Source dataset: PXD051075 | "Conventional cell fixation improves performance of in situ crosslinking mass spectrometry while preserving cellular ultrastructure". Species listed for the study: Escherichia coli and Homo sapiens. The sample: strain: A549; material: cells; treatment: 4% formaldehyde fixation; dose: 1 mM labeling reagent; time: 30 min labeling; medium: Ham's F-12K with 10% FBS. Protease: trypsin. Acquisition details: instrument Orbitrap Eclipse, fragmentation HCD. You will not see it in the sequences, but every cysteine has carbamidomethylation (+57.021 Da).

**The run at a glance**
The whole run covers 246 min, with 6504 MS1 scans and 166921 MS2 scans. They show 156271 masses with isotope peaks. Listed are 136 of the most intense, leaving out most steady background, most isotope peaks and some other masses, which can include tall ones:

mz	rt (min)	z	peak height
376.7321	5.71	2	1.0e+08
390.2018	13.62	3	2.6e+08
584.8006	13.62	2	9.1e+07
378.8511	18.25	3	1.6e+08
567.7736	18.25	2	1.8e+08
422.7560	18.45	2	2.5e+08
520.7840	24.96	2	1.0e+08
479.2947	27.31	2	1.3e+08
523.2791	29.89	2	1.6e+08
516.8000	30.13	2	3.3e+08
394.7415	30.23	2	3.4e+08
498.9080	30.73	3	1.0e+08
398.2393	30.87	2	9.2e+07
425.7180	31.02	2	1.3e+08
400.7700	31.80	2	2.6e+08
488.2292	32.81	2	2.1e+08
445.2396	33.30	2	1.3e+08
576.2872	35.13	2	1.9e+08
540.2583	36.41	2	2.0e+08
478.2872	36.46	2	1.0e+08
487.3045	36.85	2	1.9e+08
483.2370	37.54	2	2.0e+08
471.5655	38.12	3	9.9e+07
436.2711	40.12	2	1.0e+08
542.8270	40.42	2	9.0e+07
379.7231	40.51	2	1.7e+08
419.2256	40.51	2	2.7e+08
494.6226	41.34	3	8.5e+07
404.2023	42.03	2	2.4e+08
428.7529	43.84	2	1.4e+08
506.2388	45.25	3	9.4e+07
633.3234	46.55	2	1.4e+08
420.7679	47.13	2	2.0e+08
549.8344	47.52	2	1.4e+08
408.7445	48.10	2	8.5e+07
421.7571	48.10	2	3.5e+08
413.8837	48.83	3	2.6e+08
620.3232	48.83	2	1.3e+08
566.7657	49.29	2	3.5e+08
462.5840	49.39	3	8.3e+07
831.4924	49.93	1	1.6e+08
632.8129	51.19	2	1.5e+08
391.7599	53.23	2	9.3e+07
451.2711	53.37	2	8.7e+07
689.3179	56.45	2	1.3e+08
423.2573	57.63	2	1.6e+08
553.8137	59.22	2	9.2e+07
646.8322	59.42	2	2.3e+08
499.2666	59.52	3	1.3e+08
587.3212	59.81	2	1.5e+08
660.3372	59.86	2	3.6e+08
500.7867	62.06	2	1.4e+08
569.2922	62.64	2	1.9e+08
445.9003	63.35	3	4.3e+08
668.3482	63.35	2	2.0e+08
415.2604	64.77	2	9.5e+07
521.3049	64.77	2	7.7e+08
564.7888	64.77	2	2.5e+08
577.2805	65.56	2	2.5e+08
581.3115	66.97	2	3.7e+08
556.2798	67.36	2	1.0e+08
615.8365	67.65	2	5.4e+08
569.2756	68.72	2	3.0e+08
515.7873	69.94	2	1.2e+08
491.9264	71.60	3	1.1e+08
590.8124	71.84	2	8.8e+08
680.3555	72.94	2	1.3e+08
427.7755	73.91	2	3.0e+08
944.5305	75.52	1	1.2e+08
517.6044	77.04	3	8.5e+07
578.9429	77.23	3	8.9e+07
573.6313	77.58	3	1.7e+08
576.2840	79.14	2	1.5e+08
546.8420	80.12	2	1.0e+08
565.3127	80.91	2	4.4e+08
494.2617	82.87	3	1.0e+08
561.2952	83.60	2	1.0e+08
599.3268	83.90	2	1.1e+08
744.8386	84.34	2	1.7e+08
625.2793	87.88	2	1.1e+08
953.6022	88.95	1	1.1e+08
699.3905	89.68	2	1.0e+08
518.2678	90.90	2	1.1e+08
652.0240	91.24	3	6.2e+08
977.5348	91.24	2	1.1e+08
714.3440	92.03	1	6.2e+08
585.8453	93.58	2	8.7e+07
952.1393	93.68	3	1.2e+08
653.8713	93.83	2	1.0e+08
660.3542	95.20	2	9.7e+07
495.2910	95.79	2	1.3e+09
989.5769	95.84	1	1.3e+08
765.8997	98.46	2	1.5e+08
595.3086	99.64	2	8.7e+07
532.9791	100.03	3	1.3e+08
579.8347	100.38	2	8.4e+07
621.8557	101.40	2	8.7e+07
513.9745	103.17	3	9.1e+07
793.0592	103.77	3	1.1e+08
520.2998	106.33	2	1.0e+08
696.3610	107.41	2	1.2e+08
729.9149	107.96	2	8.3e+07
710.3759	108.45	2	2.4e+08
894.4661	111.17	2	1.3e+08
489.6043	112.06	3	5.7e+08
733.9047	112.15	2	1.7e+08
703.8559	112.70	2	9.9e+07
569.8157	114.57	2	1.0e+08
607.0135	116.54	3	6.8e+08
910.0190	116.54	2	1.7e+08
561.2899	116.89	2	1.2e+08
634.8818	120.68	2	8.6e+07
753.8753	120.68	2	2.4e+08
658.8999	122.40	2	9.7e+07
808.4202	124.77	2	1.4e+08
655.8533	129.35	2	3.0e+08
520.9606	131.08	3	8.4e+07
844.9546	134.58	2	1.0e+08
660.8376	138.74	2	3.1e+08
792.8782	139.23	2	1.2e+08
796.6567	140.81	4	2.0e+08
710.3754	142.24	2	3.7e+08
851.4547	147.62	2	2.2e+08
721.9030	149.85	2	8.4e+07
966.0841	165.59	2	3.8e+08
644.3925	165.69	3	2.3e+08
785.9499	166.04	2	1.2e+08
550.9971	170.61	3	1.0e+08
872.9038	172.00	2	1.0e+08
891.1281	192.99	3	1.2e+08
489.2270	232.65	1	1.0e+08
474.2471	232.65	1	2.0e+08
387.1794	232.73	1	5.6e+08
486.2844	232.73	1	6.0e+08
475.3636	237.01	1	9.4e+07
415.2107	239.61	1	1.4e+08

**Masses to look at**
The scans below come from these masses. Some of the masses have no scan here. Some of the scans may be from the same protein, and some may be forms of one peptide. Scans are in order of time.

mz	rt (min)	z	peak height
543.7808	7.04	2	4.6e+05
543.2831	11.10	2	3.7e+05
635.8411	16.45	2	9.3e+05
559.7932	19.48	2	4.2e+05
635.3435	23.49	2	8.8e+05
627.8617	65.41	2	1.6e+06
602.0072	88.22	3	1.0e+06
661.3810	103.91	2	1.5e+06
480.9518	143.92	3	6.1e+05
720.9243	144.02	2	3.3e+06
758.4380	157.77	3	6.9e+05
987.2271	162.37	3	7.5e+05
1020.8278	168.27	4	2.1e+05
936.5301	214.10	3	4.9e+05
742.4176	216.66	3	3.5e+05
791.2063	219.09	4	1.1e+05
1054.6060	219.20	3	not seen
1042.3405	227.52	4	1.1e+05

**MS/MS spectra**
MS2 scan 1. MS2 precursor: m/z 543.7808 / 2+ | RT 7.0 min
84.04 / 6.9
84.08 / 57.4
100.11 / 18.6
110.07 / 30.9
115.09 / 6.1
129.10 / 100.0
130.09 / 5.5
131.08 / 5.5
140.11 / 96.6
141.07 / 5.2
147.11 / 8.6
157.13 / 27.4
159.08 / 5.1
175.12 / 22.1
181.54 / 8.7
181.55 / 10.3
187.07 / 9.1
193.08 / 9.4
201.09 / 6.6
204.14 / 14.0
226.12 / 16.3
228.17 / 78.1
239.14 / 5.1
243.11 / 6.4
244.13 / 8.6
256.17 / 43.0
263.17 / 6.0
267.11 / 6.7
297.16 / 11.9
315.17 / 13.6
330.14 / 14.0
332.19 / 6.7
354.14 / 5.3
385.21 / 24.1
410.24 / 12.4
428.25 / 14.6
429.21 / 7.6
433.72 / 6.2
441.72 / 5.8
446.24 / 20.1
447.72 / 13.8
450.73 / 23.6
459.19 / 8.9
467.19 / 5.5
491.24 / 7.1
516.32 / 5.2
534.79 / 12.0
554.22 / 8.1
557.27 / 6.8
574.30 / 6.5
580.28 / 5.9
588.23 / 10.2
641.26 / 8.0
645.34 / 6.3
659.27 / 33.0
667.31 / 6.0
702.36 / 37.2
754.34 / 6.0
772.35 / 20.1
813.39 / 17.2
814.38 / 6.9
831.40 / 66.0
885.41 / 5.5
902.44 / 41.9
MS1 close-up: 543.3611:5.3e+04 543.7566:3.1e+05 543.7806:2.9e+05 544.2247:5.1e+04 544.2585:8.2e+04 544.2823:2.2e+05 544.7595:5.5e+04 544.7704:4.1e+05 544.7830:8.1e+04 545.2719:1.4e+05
Peak identities:
m/z 84.04: imm(E-H2O)
m/z 84.08: imm(K-NH3)
m/z 129.10: y1-H2O
m/z 130.09: y1-NH3
m/z 147.11: y1
m/z 157.13: a1
m/z 204.14: y2
m/z 228.17: a2
m/z 239.14: b2-NH3
m/z 256.17: b2
m/z 315.17: y3-NH3
m/z 332.19: y3
m/z 385.21: b3
m/z 429.21: y4-NH3
m/z 446.24: y4
m/z 557.27: y5-NH3
m/z 574.30: y5
m/z 645.34: y6
m/z 702.36: y7
m/z 813.39: y8-H2O
m/z 814.38: y8-NH3
m/z 831.40: y8
m/z 885.41: y9-NH3
m/z 902.44: y9
ID: K(+56.03)AEGAQNQGK
Estimated probability: 0.85
Also possible: something else - 0.15
Source protein: Ribosome-binding protein 1 (RRBP1, Q9P2E9)

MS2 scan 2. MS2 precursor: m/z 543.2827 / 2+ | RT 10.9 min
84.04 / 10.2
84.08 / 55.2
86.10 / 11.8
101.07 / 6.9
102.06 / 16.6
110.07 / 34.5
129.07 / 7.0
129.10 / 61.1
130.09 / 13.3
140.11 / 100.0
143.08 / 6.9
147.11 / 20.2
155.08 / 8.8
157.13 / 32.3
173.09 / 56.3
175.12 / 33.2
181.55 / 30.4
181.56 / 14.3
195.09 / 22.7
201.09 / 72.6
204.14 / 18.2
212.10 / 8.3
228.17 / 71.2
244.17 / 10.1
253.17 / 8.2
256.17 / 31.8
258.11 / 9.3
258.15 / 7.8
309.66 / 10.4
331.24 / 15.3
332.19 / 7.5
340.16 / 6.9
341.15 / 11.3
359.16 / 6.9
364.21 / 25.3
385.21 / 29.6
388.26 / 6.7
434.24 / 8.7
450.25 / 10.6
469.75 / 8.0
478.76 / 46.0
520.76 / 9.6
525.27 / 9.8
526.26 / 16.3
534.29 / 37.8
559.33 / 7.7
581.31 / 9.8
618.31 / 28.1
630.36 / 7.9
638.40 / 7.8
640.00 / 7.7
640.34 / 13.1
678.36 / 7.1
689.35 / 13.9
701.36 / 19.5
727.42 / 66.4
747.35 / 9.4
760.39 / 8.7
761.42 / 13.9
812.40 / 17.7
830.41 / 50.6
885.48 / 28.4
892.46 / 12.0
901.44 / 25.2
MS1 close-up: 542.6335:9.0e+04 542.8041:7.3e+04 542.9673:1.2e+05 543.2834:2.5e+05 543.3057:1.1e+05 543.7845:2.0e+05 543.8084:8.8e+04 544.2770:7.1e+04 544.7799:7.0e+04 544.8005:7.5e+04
Peak identities:
m/z 84.04: imm(E-H2O)
m/z 84.08: imm(K-NH3)
m/z 101.07: imm(Q)
m/z 102.06: imm(E)
m/z 129.10: y1-H2O
m/z 130.09: y1-NH3
m/z 147.11: y1
m/z 173.09: a2
m/z 201.09: b2
m/z 258.11: b3
m/z 331.24: y2
m/z 340.16: PNQ internal
m/z 341.15: b4-H2O
m/z 359.16: b4
m/z 364.21: y6^2
m/z 388.26: y3
m/z 434.24: y8-H2O^2
m/z 534.29: precursor-H2O^2
m/z 581.31: PNQGK(+56.03) internal
m/z 630.36: y5
m/z 727.42: y6
m/z 885.48: y8
ID: AEGTPNQGK(+56.03)K
Estimated probability: 0.90
Source protein: Ribosome-binding protein 1 (RRBP1, Q9P2E9)

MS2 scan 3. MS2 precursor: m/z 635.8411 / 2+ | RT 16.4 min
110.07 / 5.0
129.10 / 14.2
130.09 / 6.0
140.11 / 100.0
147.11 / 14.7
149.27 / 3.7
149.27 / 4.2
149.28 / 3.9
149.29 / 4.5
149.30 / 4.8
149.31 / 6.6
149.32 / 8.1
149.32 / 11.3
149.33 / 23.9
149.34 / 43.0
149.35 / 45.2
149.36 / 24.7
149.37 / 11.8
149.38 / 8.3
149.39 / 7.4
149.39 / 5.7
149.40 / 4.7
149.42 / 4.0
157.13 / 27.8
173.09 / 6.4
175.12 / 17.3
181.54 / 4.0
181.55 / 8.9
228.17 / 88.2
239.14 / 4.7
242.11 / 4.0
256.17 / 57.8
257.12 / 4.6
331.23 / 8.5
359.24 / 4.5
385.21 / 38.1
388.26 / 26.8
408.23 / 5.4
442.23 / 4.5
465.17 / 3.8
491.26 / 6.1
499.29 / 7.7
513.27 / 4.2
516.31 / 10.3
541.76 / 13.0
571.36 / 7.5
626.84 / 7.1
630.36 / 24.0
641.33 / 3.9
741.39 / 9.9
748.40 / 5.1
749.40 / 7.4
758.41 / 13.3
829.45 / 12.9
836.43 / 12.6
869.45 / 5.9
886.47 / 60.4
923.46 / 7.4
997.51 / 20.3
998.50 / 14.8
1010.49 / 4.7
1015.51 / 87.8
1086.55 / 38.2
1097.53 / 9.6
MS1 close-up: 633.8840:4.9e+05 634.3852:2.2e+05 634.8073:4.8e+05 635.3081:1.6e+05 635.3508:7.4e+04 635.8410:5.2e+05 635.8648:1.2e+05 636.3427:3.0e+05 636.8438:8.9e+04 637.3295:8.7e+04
Against scan 1, the neutral mass is about 184.12 Da heavier. Recurring here: that scan's b2, b3 and y1. Shifted by that mass: that scan's y2 to 388.26 (y3 here), y3 to 516.31 (y4 here), y4 to 630.36 (y5 here), y5 to 758.41 (y6 here), y6 to 829.45 (y7 here).
Peak identities:
m/z 129.10: y1-H2O
m/z 130.09: y1-NH3
m/z 147.11: y1
m/z 157.13: a1
m/z 228.17: a2
m/z 239.14: b2-NH3
m/z 256.17: b2
m/z 257.12: GAQ internal
m/z 331.23: y2
m/z 385.21: b3
m/z 388.26: y3
m/z 442.23: b4
m/z 499.29: y4-NH3
m/z 513.27: b5
m/z 516.31: y4
m/z 626.84: precursor-H2O^2
m/z 630.36: y5
m/z 641.33: b6
m/z 741.39: y6-NH3
m/z 758.41: y6
m/z 829.45: y7
m/z 869.45: y8-NH3
m/z 886.47: y8
m/z 997.51: y9-H2O
m/z 998.50: y9-NH3
m/z 1015.51: y9
m/z 1086.55: y10
ID: K(+56.03)AEGAQNQGK(+56.03)K
Estimated probability: 0.90
Source protein: Ribosome-binding protein 1 (RRBP1, Q9P2E9)

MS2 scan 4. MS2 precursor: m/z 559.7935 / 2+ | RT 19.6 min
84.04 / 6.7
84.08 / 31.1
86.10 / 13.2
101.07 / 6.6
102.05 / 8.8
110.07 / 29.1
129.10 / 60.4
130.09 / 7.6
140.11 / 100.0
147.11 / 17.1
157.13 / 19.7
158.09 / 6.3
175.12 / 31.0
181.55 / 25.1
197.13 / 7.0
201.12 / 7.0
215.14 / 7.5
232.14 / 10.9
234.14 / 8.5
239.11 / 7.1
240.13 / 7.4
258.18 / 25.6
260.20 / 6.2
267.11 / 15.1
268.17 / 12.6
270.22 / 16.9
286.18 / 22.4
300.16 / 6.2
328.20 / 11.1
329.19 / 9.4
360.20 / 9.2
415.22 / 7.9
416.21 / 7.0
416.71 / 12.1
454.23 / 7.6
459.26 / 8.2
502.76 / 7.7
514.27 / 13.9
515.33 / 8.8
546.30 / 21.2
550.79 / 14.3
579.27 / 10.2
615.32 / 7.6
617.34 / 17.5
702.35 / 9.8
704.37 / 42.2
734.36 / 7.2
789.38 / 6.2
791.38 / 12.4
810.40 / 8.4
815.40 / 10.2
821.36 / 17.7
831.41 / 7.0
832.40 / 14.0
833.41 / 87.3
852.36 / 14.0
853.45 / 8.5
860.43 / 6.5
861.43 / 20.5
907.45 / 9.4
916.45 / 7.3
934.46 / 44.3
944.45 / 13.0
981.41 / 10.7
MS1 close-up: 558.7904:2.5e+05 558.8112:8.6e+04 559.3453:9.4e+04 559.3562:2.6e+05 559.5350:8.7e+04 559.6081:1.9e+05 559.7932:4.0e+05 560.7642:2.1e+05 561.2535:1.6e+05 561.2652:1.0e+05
Peak identities:
m/z 84.04: imm(E-H2O)
m/z 101.07: imm(Q)
m/z 102.05: imm(E)
m/z 157.13: a1
m/z 158.09: y1-NH3
m/z 175.12: y1
m/z 232.14: y2
m/z 258.18: a2
m/z 268.17: b2-H2O
m/z 286.18: b2
m/z 360.20: y3
m/z 415.22: b3
m/z 459.26: y4
m/z 546.30: y5
m/z 550.79: precursor-H2O^2
m/z 617.34: y6
m/z 704.37: y7
m/z 815.40: y8-H2O
m/z 833.41: y8
m/z 916.45: y9-H2O
m/z 934.46: y9
ID: K(+56.03)TESASVQGR
Estimated probability: 0.80
Also possible: (+56.03)-KTESASVQGR - 0.05
The doubt is over which residue is modified.
Source protein: Ribosome-binding protein 1 (RRBP1, Q9P2E9)

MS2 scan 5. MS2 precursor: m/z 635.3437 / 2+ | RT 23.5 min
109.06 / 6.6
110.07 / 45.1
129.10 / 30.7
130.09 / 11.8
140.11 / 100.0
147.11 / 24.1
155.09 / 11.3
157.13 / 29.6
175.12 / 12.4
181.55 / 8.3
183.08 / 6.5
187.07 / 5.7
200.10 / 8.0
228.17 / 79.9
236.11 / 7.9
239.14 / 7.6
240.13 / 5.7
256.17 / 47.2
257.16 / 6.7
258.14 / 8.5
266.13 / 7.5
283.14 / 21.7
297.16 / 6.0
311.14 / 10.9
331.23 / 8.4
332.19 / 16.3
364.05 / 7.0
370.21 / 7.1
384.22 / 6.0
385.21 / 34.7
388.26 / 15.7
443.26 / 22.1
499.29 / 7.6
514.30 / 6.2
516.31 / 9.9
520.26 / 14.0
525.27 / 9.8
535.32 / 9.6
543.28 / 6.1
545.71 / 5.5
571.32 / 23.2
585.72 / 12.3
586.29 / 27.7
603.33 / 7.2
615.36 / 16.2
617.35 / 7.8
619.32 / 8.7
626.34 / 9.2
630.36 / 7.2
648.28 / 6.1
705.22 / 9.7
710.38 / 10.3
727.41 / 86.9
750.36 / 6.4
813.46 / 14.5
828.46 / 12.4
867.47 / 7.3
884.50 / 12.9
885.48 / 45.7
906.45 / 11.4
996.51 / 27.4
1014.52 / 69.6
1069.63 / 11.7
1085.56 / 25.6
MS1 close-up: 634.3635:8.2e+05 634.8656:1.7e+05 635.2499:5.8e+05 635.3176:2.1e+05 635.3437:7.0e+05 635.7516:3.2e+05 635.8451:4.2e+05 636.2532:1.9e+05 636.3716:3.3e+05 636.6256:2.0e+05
Relative to scan 2, this peptide measures about 184.12 Da heavier. The peaks in common include that scan's y1, y2, y3, y5, y6 and y8. Moved by the same mass: that scan's b2 to 385.21 (b3 here), b4 to 543.28 (b5 here).
Peak identities:
m/z 129.10: y1-H2O
m/z 130.09: y1-NH3
m/z 147.11: y1
m/z 157.13: a1
m/z 187.07: EG internal
m/z 228.17: a2
m/z 239.14: b2-NH3
m/z 256.17: b2
m/z 331.23: y2
m/z 370.21: QGK(+56.03) internal
m/z 385.21: b3
m/z 388.26: y3
m/z 499.29: y4-NH3
m/z 516.31: y4
m/z 525.27: b5-H2O
m/z 543.28: b5
m/z 626.34: precursor-H2O^2
m/z 630.36: y5
m/z 710.38: y6-NH3
m/z 727.41: y6
m/z 828.46: y7
m/z 867.47: y8-H2O
m/z 885.48: y8
m/z 996.51: y9-H2O
m/z 1014.52: y9
m/z 1085.56: y10
ID: K(+56.03)AEGTPNQGK(+56.03)K
Estimated probability: 0.90
Source protein: Ribosome-binding protein 1 (RRBP1, Q9P2E9)

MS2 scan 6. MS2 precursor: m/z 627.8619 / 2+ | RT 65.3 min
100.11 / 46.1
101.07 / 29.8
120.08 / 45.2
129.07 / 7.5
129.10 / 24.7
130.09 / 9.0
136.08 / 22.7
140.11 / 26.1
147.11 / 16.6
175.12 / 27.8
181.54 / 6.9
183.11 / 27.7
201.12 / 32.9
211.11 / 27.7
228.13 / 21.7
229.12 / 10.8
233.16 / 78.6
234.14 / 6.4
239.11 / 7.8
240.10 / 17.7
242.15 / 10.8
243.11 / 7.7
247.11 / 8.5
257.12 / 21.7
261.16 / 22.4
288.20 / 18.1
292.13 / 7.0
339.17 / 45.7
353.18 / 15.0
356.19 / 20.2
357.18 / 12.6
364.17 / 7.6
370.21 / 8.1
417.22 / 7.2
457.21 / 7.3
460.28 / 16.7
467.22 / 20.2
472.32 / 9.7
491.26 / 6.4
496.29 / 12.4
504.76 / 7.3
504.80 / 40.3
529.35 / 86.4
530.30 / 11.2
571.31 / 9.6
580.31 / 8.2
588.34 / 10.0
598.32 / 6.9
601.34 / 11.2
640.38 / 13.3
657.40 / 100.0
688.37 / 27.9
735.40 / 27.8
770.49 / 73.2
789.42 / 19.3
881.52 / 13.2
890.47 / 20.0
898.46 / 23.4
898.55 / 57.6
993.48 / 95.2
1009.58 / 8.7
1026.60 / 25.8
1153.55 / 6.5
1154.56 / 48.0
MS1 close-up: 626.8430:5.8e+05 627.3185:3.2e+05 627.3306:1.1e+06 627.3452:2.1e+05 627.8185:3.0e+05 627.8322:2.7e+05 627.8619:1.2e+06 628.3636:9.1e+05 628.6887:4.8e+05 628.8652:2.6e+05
Peak identities:
m/z 101.07: imm(Q)
m/z 175.12: y1
m/z 201.12: a2
m/z 211.11: b2-H2O
m/z 229.12: b2
m/z 288.20: y2
m/z 339.17: b3-H2O
m/z 356.19: VQQ internal
m/z 357.18: b3
m/z 370.21: QQL internal
m/z 467.22: b4-H2O
m/z 472.32: y3
m/z 529.35: y4
m/z 580.31: b5-H2O
m/z 598.32: b5
m/z 640.38: y5-NH3
m/z 657.40: y5
m/z 770.49: y6
m/z 881.52: y7-NH3
m/z 898.55: y7
m/z 1009.58: y8-NH3
m/z 1026.60: y8
ID: EVQQLQGK(+56.03)IR
Estimated probability: 0.90
Source protein: Ribosome-binding protein 1 (RRBP1, Q9P2E9)

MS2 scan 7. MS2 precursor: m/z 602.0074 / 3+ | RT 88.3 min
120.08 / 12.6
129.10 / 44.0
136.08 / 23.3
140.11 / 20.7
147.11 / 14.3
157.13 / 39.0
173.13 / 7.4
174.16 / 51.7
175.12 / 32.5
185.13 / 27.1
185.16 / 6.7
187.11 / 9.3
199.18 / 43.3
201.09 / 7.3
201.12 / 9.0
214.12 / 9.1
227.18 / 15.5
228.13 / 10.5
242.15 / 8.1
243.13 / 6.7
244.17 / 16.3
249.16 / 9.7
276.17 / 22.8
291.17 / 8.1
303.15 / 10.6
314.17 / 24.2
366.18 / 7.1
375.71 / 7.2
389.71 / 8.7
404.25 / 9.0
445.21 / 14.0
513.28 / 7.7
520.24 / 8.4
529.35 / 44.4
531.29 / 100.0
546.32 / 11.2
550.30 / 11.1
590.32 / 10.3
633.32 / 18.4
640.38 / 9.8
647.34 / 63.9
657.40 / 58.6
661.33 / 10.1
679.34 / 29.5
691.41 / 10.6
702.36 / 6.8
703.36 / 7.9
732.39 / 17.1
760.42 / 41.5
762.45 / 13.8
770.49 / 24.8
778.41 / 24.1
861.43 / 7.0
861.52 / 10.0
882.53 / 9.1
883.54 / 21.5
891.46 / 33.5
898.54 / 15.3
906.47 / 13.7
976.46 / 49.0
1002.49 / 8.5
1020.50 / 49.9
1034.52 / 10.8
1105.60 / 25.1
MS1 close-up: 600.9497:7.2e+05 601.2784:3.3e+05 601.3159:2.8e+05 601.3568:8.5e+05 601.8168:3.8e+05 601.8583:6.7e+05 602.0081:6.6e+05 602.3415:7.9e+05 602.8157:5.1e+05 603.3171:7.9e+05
Relative to scan 6, the neutral mass is about 549.29 Da heavier. Recurring here: scan 6's y1, y4, y5, y6 and y7. Shifted by that mass: scan 6's b2 to 778.41 (b6 here), b3 to 906.47 (b7 here).
Peak identities:
m/z 175.12: y1
m/z 366.18: b3
m/z 389.71: b6^2
m/z 529.35: y4
m/z 550.30: b4
m/z 640.38: y5-NH3
m/z 657.40: y5
m/z 661.33: b5-H2O
m/z 679.34: b5
m/z 770.49: y6
m/z 778.41: b6
m/z 898.54: y7
m/z 906.47: b7
m/z 1034.52: b8
ID: EHVK(+56.03)EVQQLQGK(+56.03)IR
Estimated probability: 0.90
Source protein: Ribosome-binding protein 1 (RRBP1, Q9P2E9)

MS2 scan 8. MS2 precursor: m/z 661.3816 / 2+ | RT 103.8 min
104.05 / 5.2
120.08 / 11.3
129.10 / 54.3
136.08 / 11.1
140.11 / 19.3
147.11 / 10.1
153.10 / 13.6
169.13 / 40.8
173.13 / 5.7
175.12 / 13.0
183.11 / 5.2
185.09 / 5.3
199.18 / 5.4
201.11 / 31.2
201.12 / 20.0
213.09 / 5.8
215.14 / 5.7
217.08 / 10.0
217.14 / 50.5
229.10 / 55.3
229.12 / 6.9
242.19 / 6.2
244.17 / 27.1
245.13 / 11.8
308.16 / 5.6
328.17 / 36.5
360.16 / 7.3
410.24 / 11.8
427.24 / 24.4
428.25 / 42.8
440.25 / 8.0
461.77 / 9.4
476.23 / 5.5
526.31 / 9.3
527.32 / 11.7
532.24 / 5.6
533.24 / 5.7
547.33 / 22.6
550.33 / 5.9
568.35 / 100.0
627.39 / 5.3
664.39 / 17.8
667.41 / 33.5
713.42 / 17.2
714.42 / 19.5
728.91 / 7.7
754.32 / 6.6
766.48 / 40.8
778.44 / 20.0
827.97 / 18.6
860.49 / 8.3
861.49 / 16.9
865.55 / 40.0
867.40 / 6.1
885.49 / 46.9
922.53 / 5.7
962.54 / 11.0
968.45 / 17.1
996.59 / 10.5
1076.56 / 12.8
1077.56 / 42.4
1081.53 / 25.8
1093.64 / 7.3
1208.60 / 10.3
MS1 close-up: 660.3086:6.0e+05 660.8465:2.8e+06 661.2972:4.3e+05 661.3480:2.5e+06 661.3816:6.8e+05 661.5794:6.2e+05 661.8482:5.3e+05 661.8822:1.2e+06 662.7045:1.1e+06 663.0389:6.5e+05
Peak identities:
m/z 104.05: imm(M)
m/z 129.10: y1-H2O
m/z 147.11: y1
m/z 201.12: a2
m/z 229.12: b2
m/z 308.16: b3-H2O
m/z 328.17: VPM internal
m/z 427.24: VPMV internal
m/z 526.31: PMVVV internal
m/z 547.33: y11^2
m/z 568.35: y6
m/z 667.41: y7
m/z 766.48: y8
m/z 865.55: y9
m/z 996.59: y10
m/z 1093.64: y11
ID: EVPMVVVPPVGAK
Estimated probability: 0.99
Source protein: Ribosome-binding protein 1 (RRBP1, Q9P2E9)

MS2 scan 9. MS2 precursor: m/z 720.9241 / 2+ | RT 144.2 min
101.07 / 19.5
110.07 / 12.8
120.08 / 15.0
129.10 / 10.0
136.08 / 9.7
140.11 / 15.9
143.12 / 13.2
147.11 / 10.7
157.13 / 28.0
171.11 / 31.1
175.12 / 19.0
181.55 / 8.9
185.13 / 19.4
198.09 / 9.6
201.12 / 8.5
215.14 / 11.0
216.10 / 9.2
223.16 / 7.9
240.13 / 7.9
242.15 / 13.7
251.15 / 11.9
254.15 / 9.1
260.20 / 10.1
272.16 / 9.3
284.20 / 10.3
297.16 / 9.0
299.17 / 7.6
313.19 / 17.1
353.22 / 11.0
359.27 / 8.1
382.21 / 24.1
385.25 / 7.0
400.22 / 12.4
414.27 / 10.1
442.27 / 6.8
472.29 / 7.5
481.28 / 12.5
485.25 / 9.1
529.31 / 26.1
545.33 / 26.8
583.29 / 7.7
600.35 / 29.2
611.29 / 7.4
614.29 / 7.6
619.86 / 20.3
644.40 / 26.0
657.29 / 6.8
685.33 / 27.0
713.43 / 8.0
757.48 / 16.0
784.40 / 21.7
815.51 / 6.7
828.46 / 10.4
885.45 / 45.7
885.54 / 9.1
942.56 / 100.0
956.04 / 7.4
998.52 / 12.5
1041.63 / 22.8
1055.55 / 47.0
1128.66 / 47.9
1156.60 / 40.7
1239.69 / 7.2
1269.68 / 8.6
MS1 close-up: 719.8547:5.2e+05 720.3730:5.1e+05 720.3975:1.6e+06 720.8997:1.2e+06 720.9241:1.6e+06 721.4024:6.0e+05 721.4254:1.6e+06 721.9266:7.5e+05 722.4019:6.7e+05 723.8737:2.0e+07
Peak identities:
m/z 101.07: imm(Q)
m/z 129.10: y1-H2O
m/z 147.11: y1
m/z 157.13: a2
m/z 185.13: b2
m/z 260.20: y2
m/z 299.17: GQI internal
m/z 313.19: b3
m/z 359.27: y3
m/z 382.21: b4-H2O
m/z 400.22: b4
m/z 481.28: b5-H2O
m/z 545.33: y5
m/z 619.86: y12-H2O^2
m/z 644.40: y6
m/z 757.48: y7
m/z 885.54: y8
m/z 942.56: y9
m/z 1041.63: y10
m/z 1128.66: y11
m/z 1239.69: y12-NH3
ID: ALQSVGQIVGEVLK
Estimated probability: 0.99
Source protein: 26S proteasome regulatory subunit 10B (PSMC6, P62333)
Probably co-isolated: VALTGLTVAEYFR, charge 2, m/z 720.40; its peaks: b2 171.11, y1 175.12, b3 284.20, b4 385.25, b5 442.27, y3 485.25, y4 614.29, y5 685.33, y6 784.40, y7 885.45, y9 1055.55, y10 1156.60, y11 1269.68

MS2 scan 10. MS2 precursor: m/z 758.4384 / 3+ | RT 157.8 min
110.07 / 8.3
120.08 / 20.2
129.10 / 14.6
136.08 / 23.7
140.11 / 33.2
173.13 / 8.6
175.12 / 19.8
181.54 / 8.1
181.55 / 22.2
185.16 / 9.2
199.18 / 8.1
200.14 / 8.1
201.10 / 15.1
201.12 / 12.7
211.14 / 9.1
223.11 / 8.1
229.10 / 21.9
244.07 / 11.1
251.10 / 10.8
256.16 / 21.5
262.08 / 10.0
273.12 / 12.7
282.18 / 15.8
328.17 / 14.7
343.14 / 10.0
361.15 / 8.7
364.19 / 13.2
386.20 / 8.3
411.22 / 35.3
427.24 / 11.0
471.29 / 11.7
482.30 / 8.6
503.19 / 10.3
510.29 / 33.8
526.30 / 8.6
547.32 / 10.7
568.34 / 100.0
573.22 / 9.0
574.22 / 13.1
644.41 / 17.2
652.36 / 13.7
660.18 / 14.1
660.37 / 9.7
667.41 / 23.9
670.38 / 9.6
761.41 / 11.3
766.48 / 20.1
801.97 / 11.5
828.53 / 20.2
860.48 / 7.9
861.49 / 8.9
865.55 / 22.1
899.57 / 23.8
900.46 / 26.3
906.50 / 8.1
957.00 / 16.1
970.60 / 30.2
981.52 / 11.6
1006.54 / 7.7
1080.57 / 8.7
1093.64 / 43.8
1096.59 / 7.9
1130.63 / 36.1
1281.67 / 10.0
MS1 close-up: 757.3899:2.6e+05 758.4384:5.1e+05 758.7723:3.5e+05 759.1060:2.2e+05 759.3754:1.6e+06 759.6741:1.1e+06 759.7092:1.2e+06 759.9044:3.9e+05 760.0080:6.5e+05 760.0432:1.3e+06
Peak identities:
m/z 129.10: y1-H2O
m/z 200.14: y2-H2O
m/z 201.12: y2-NH3
m/z 256.16: b3
m/z 328.17: VPM internal
m/z 411.22: PK(+56.03)E internal
m/z 427.24: VPMV internal
m/z 471.29: y5
m/z 510.29: PK(+56.03)EV internal
m/z 526.30: PMVVV internal
m/z 547.32: y11^2
m/z 568.34: y6
m/z 652.36: b7-H2O
m/z 667.41: y7
m/z 670.38: b7
m/z 766.48: y8
m/z 801.97: y15^2
m/z 865.55: y9
m/z 1093.64: y11
ID: AAILETAPK(+56.03)EVPMVVVPPVGAK via the M+1 peak
Estimated probability: 0.40
Also possible: something else - 0.60
Source protein: Ribosome-binding protein 1 (RRBP1, Q9P2E9), if the peptide is right

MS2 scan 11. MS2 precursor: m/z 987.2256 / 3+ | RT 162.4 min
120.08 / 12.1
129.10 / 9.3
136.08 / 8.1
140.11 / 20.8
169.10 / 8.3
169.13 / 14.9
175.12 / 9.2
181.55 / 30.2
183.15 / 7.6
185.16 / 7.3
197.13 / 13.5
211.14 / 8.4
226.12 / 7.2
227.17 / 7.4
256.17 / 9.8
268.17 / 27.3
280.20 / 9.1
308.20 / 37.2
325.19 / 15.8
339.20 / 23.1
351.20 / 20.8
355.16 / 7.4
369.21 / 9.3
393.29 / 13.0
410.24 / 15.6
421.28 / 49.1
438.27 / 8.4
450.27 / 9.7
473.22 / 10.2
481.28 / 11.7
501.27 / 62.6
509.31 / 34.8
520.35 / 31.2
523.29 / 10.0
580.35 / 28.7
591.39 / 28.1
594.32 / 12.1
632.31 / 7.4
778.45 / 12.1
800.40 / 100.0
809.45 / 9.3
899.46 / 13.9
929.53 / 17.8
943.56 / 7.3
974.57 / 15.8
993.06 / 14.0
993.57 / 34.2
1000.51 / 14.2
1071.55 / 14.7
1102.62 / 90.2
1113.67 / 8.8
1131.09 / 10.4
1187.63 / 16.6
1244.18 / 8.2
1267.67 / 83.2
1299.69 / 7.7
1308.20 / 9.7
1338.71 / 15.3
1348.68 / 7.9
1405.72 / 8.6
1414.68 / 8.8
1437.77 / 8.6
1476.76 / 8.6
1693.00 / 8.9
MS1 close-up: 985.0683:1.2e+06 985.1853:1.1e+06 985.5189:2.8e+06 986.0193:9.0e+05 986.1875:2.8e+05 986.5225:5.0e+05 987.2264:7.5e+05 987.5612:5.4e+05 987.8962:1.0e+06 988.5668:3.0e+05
Peak identities:
m/z 129.10: y1-H2O
m/z 169.10: b2
m/z 169.13: PV-CO internal
m/z 183.15: PI-CO internal
m/z 197.13: PV internal
m/z 211.14: PI internal
m/z 226.12: QP internal
m/z 227.17: II internal
m/z 268.17: PAV internal
m/z 308.20: PPI internal
m/z 325.19: PVQ internal
m/z 339.20: b4
m/z 355.16: PQE internal
m/z 369.21: VAPT internal
m/z 410.24: b5
m/z 421.28: PPII internal
m/z 438.27: PAVAV internal
m/z 501.27: y4
m/z 509.31: b6
m/z 520.35: PPIIV internal
m/z 523.29: PTPVQ internal
m/z 580.35: b7
m/z 591.39: PPIIVA internal
m/z 632.31: y5
m/z 778.45: b9
m/z 800.40: y7
m/z 899.46: y8
m/z 929.53: y18^2
m/z 974.57: b11
m/z 993.57: y19^2
m/z 1000.51: y9
m/z 1071.55: y10
m/z 1102.62: b12
m/z 1267.67: y12
m/z 1338.71: y13
m/z 1437.77: y14
m/z 1693.00: b18
ID: APAVAVAPTPVQPPIIVAPVATVPAMPQEK
Estimated probability: 0.98
Source protein: Ribosome-binding protein 1 (RRBP1, Q9P2E9)

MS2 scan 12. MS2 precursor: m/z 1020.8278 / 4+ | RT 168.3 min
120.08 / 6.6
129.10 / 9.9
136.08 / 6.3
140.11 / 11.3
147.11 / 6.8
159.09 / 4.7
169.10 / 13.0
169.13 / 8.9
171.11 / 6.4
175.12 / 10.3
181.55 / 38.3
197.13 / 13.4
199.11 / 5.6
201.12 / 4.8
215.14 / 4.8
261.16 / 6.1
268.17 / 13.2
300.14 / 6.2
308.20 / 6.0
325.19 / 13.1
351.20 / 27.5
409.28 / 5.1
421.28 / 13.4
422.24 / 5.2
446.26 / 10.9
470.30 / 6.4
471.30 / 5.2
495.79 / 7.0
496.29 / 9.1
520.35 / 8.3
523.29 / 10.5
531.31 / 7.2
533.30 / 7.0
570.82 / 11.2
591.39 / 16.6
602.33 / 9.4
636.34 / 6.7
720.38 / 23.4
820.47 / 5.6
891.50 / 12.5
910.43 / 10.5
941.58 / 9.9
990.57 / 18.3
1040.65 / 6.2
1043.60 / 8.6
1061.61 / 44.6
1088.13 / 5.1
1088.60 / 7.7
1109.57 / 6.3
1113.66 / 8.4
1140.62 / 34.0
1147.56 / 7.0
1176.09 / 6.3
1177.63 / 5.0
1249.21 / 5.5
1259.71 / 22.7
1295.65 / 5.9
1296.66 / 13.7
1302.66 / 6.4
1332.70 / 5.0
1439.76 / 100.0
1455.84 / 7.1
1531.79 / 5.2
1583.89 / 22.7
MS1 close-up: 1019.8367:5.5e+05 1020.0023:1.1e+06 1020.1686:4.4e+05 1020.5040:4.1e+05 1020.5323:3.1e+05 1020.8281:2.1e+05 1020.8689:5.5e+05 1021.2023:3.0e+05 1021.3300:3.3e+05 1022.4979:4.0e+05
Peak identities:
m/z 129.10: y1-H2O
m/z 147.11: y1
m/z 169.10: AP internal
m/z 169.13: PV-CO internal
m/z 171.11: AV internal
m/z 197.13: PV internal
m/z 199.11: a2
m/z 201.12: TV internal
m/z 268.17: PAV internal
m/z 300.14: PAM internal
m/z 308.20: PPI internal
m/z 325.19: PVQ internal
m/z 421.28: PPII internal
m/z 422.24: PVQP internal
m/z 446.26: b9^2
m/z 495.79: b10^2
m/z 520.35: PPIIV internal
m/z 523.29: PTPVQ internal
m/z 531.31: b11^2
m/z 570.82: y10^2
m/z 591.39: PPIIVA internal
m/z 636.34: y11^2
m/z 720.38: y13^2
m/z 820.47: b8
m/z 891.50: b9
m/z 990.57: b10
m/z 1043.60: b11-H2O
m/z 1061.61: b11
m/z 1140.62: y10
m/z 1249.21: y24^2
m/z 1259.71: b13
m/z 1439.76: y13
m/z 1455.84: b15
m/z 1583.89: b16
ID: EPVRAPAVAVAPTPVQPPIIVAPVATVPAMPQEK(+56.03)LASSPK
Estimated probability: 0.35
Also possible: something else - 0.65
Source protein: Ribosome-binding protein 1 (RRBP1, Q9P2E9), if the peptide is right

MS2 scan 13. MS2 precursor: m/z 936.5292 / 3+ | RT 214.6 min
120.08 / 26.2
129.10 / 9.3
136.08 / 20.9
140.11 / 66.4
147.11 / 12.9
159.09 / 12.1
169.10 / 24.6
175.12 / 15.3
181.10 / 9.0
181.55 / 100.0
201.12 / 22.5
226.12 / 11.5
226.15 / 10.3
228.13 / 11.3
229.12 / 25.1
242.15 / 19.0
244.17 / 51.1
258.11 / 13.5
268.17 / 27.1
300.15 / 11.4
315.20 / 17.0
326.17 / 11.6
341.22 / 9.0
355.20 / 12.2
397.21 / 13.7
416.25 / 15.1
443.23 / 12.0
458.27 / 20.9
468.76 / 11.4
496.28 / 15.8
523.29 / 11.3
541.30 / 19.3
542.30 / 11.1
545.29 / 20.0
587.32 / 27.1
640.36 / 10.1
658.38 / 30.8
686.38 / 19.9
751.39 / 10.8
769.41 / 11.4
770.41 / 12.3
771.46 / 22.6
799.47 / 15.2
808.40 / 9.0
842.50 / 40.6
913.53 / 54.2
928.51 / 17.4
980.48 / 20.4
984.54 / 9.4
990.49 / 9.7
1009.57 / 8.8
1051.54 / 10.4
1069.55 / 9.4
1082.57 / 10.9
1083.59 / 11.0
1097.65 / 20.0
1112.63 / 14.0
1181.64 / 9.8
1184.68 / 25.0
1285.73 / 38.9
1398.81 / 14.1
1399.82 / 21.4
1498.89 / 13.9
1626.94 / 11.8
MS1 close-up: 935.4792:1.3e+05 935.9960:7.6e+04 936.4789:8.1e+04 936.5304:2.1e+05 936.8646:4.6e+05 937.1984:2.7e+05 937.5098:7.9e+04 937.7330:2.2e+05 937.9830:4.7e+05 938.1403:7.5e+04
Peak identities:
m/z 129.10: y1-H2O
m/z 147.11: y1
m/z 169.10: PA internal
m/z 201.12: a2
m/z 226.15: y2-H2O
m/z 228.13: QV internal
m/z 229.12: b2
m/z 242.15: IQ internal
m/z 244.17: y2
m/z 268.17: PAV internal
m/z 315.20: y3
m/z 326.17: b3
m/z 341.22: IQV internal
m/z 355.20: PAVS internal
m/z 397.21: b4
m/z 416.25: y4
m/z 496.28: b5
m/z 541.30: PAVSSV internal
m/z 545.29: y5
m/z 640.36: y6-H2O
m/z 658.38: y6
m/z 751.39: b8-H2O
m/z 769.41: b8
m/z 771.46: y7
m/z 842.50: y8
m/z 913.53: y9
m/z 1051.54: b11-H2O
m/z 1069.55: b11
m/z 1097.65: y10
m/z 1184.68: y11
m/z 1285.73: y12
m/z 1398.81: y13
m/z 1399.82: y13 isotope
ID: VEPAVSSVVNSIQVLTSK(+56.03)AAILETAPK
Estimated probability: 0.90
Source protein: Ribosome-binding protein 1 (RRBP1, Q9P2E9)

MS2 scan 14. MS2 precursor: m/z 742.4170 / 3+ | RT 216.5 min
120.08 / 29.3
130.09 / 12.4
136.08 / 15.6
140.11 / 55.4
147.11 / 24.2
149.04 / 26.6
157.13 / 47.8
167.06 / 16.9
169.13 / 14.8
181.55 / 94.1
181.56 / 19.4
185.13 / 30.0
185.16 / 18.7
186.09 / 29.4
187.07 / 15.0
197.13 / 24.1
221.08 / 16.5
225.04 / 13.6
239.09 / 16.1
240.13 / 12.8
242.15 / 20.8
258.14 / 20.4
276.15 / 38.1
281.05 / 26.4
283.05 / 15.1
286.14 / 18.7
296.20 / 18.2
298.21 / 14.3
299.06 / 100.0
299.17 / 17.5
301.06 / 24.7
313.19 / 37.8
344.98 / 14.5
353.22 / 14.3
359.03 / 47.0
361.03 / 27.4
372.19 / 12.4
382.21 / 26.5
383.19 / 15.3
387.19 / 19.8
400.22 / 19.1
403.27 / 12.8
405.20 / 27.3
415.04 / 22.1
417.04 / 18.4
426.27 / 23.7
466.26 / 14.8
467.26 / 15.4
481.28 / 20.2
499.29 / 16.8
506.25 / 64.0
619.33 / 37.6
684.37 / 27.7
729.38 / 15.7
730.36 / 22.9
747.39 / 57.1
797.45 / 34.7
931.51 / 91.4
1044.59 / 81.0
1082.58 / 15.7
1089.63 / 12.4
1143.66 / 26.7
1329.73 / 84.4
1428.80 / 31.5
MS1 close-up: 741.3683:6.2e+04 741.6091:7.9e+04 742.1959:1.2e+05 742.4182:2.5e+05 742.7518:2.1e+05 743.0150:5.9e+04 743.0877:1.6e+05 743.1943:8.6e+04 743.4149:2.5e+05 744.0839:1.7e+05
Compared with scan 9, this peptide measures about 784.40 Da heavier. Shared peaks include that scan's b2, b3, b4 and y1. Shifted by that mass: that scan's y2 to 1044.59 (y8 here), y3 to 1143.66 (y9 here), y5 to 1329.73 (y11 here), y6 to 1428.80 (y12 here).
Peak identities:
m/z 130.09: y1-NH3
m/z 147.11: y1
m/z 157.13: a2
m/z 185.13: b2
m/z 186.09: GQ internal
m/z 187.07: GE internal
m/z 242.15: LQ internal
m/z 258.14: y2-H2O
m/z 276.15: y2
m/z 286.14: VGE internal
m/z 298.21: LK(+56.03) internal
m/z 299.17: GQI internal
m/z 313.19: b3
m/z 372.19: QSVG internal
m/z 382.21: b4-H2O
m/z 383.19: b4-NH3
m/z 387.19: y3-H2O
m/z 400.22: b4
m/z 405.20: y3
m/z 426.27: LK(+56.03)Q internal
m/z 466.26: y7^2
m/z 481.28: b5-H2O
m/z 499.29: b5
m/z 506.25: y4
m/z 619.33: y5
m/z 684.37: b7
m/z 729.38: y6-H2O
m/z 730.36: y6-NH3
m/z 747.39: y6
m/z 797.45: b8
m/z 931.51: y7
m/z 1044.59: y8
m/z 1082.58: b11
m/z 1143.66: y9
m/z 1329.73: y11
m/z 1428.80: y12
ID: ALQSVGQIVGEVLK(+56.03)QLTEEK
Estimated probability: 0.90
Source protein: 26S proteasome regulatory subunit 10B (PSMC6, P62333)

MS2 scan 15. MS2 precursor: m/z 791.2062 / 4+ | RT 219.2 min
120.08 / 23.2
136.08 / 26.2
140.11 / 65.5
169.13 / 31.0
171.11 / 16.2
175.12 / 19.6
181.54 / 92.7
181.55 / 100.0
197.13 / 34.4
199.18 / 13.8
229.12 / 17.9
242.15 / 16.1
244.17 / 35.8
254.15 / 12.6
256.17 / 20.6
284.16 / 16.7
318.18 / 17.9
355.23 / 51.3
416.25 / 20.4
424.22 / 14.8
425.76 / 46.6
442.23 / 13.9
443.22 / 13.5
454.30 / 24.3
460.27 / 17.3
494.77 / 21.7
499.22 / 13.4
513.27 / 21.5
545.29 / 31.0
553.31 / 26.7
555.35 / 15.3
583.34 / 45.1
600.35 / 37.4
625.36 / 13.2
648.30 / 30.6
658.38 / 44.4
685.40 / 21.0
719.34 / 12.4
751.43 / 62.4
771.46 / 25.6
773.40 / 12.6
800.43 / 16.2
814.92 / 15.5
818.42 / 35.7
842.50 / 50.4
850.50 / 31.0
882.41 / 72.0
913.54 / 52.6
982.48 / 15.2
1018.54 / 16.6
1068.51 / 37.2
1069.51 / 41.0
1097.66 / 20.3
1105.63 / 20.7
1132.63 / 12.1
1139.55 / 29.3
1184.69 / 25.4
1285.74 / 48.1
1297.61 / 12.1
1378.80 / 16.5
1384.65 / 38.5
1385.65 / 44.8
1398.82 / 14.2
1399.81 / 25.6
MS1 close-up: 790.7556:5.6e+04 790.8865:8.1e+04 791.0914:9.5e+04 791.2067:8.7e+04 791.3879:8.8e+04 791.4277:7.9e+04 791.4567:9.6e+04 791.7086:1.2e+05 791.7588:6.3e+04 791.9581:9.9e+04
Relative to scan 13, the neutral mass is about 354.23 Da heavier. The peaks in common include that scan's y6, y7, y8, y9, y10, y11, y12 and y13. Moved by the same mass: that scan's b2 to 583.34 (b5 here), b4 to 751.43 (b7 here), b5 to 850.50 (b8 here).
Peak identities:
m/z 171.11: b2
m/z 244.17: y2
m/z 256.17: AAI internal
m/z 355.23: b3
m/z 416.25: y4
m/z 425.76: b8^2
m/z 442.23: PAVSS internal
m/z 443.22: NSIQ internal
m/z 454.30: b4
m/z 460.27: b9-H2O^2
m/z 545.29: y5
m/z 553.31: b11-H2O^2
m/z 555.35: a5
m/z 583.34: b5
m/z 658.38: y6
m/z 751.43: b7
m/z 771.46: y7
m/z 842.50: y8
m/z 850.50: b8
m/z 913.54: y9
m/z 1097.66: y10
m/z 1105.63: b11-H2O
m/z 1184.69: y11
m/z 1285.74: y12
m/z 1398.82: y13
ID: VAK(+56.03)VEPAVSSVVNSIQVLTSK(+56.03)AAILETAPK
Estimated probability: 0.90
Source protein: Ribosome-binding protein 1 (RRBP1, Q9P2E9)

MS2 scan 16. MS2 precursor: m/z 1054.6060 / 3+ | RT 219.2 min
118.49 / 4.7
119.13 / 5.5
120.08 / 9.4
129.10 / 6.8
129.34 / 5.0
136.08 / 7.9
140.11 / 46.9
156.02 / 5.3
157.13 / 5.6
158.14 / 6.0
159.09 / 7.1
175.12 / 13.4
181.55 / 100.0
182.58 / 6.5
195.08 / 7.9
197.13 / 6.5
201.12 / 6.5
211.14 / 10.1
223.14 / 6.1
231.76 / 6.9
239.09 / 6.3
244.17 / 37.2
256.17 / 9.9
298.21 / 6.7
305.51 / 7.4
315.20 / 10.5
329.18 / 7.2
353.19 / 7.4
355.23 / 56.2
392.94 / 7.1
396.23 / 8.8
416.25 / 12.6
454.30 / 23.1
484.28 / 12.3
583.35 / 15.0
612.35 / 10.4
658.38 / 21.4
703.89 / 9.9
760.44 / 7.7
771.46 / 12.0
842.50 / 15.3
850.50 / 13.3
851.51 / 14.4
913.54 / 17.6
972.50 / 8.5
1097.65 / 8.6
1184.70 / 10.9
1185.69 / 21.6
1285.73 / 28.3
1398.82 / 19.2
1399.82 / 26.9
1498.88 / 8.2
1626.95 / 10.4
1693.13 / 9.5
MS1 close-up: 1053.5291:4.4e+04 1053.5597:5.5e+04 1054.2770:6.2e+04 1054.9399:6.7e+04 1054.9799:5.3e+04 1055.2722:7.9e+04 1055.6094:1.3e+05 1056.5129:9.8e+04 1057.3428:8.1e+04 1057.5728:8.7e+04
Same neutral mass as scan 15, at another charge and at about the same time. The peaks in common include scan 15's y6, y7, y8, y9, y10, y11, y12 and y13.
Peak identities:
m/z 129.10: y1-H2O
m/z 201.12: SI internal
m/z 244.17: y2
m/z 256.17: AK(+56.03) internal
m/z 298.21: AIL internal
m/z 315.20: y3
m/z 329.18: SIQ internal
m/z 355.23: b3
m/z 416.25: y4
m/z 454.30: b4
m/z 484.28: AK(+56.03)VE internal
m/z 583.35: b5
m/z 658.38: y6
m/z 703.89: b14-NH3^2
m/z 771.46: y7
m/z 842.50: y8
m/z 850.50: b8
m/z 851.51: b8 isotope
m/z 913.54: y9
m/z 1097.65: y10
m/z 1184.70: y11
m/z 1285.73: y12
m/z 1398.82: y13
m/z 1399.82: y13 isotope
ID: VAK(+56.03)VEPAVSSVVNSIQVLTSK(+56.03)AAILETAPK
Estimated probability: 0.90
Source protein: Ribosome-binding protein 1 (RRBP1, Q9P2E9)

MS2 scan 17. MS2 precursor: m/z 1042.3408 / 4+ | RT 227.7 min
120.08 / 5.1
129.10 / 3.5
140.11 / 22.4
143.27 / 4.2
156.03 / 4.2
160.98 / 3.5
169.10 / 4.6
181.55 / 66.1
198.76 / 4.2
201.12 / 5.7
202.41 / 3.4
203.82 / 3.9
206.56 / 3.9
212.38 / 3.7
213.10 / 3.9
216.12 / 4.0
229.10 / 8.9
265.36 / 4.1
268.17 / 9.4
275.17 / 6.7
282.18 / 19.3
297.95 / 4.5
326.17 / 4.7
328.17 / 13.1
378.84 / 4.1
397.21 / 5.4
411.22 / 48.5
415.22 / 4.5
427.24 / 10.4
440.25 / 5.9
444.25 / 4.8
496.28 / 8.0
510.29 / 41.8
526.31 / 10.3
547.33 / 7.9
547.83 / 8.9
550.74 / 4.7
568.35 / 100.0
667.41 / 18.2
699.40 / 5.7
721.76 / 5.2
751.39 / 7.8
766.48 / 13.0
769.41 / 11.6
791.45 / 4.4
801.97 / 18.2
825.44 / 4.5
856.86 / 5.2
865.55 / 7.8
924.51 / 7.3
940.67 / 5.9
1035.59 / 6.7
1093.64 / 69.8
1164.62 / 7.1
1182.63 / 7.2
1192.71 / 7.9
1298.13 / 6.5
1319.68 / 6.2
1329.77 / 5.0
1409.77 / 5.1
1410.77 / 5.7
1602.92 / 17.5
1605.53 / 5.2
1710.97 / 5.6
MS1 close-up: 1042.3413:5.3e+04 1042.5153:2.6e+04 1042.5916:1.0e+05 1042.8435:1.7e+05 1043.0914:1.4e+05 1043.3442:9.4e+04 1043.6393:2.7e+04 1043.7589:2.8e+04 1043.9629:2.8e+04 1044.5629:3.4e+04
Peak identities:
m/z 129.10: y1-H2O
m/z 169.10: PA internal
m/z 201.12: a2
m/z 229.10: PM internal
m/z 268.17: PAV internal
m/z 275.17: y3
m/z 282.18: PK(+56.03) internal
m/z 326.17: b3
m/z 328.17: VPM internal
m/z 397.21: b4
m/z 411.22: PK(+56.03)E internal
m/z 415.22: LETA internal
m/z 427.24: VPMV internal
m/z 444.25: TSK(+56.03)A internal
m/z 496.28: b5
m/z 510.29: PK(+56.03)EV internal
m/z 526.31: PMVVV internal
m/z 547.33: y11^2
m/z 547.83: y11^2 isotope
m/z 568.35: y6
m/z 667.41: y7
m/z 751.39: b8-H2O
m/z 766.48: y8
m/z 769.41: b8
m/z 801.97: y15^2
m/z 865.55: y9
m/z 1093.64: y11
m/z 1164.62: b12-H2O
m/z 1182.63: b12
m/z 1192.71: y12
m/z 1409.77: b14
m/z 1410.77: b14 isotope
m/z 1602.92: y15
ID: VEPAVSSVVNSIQVLTSK(+56.03)AAILETAPK(+56.03)EVPMVVVPPVGAK
Estimated probability: 0.25
Also possible: something else - 0.75
Source protein: Ribosome-binding protein 1 (RRBP1, Q9P2E9), if the peptide is right

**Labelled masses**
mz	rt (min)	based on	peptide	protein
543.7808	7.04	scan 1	K(+56.03)AEGAQNQGK	RRBP1
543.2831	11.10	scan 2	AEGTPNQGK(+56.03)K	RRBP1
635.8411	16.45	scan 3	K(+56.03)AEGAQNQGK(+56.03)K	RRBP1
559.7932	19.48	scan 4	K(+56.03)TESASVQGR (site uncertain)	RRBP1
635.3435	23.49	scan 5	K(+56.03)AEGTPNQGK(+56.03)K	RRBP1
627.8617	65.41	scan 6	EVQQLQGK(+56.03)IR	RRBP1
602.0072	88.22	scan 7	EHVK(+56.03)EVQQLQGK(+56.03)IR	RRBP1
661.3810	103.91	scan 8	EVPMVVVPPVGAK	RRBP1
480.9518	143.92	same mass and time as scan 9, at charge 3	ALQSVGQIVGEVLK	PSMC6
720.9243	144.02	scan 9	ALQSVGQIVGEVLK	PSMC6
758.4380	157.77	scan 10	AAILETAPK(+56.03)EVPMVVVPPVGAK via the M+1 peak (only a guess)	RRBP1, if the peptide is right
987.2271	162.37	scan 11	APAVAVAPTPVQPPIIVAPVATVPAMPQEK	RRBP1
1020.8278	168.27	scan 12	EPVRAPAVAVAPTPVQPPIIVAPVATVPAMPQEK(+56.03)LASSPK (only a guess)	RRBP1, if the peptide is right
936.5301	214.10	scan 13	VEPAVSSVVNSIQVLTSK(+56.03)AAILETAPK	RRBP1
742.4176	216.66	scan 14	ALQSVGQIVGEVLK(+56.03)QLTEEK	PSMC6
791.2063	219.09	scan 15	VAK(+56.03)VEPAVSSVVNSIQVLTSK(+56.03)AAILETAPK	RRBP1
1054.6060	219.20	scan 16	VAK(+56.03)VEPAVSSVVNSIQVLTSK(+56.03)AAILETAPK	RRBP1
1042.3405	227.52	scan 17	VEPAVSSVVNSIQVLTSK(+56.03)AAILETAPK(+56.03)EVPMVVVPPVGAK (only a guess)	RRBP1, if the peptide is right

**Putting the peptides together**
- Scans 1, 2, 3, 4, 5, 6, 7, 8, 11, 13, 15 and 16: 11 peptides of Ribosome-binding protein 1 (RRBP1, Q9P2E9). These scans cover residues 102-131, 146-188, 221-231, 261-271, 599-608 and 768-781 of its 1410 residues. Scans 10, 12 and 17 may belong here too.
- Scans 9 and 14: 2 peptides of 26S proteasome regulatory subunit 10B (PSMC6, P62333). These scans cover residues 49-68 of its 389 residues.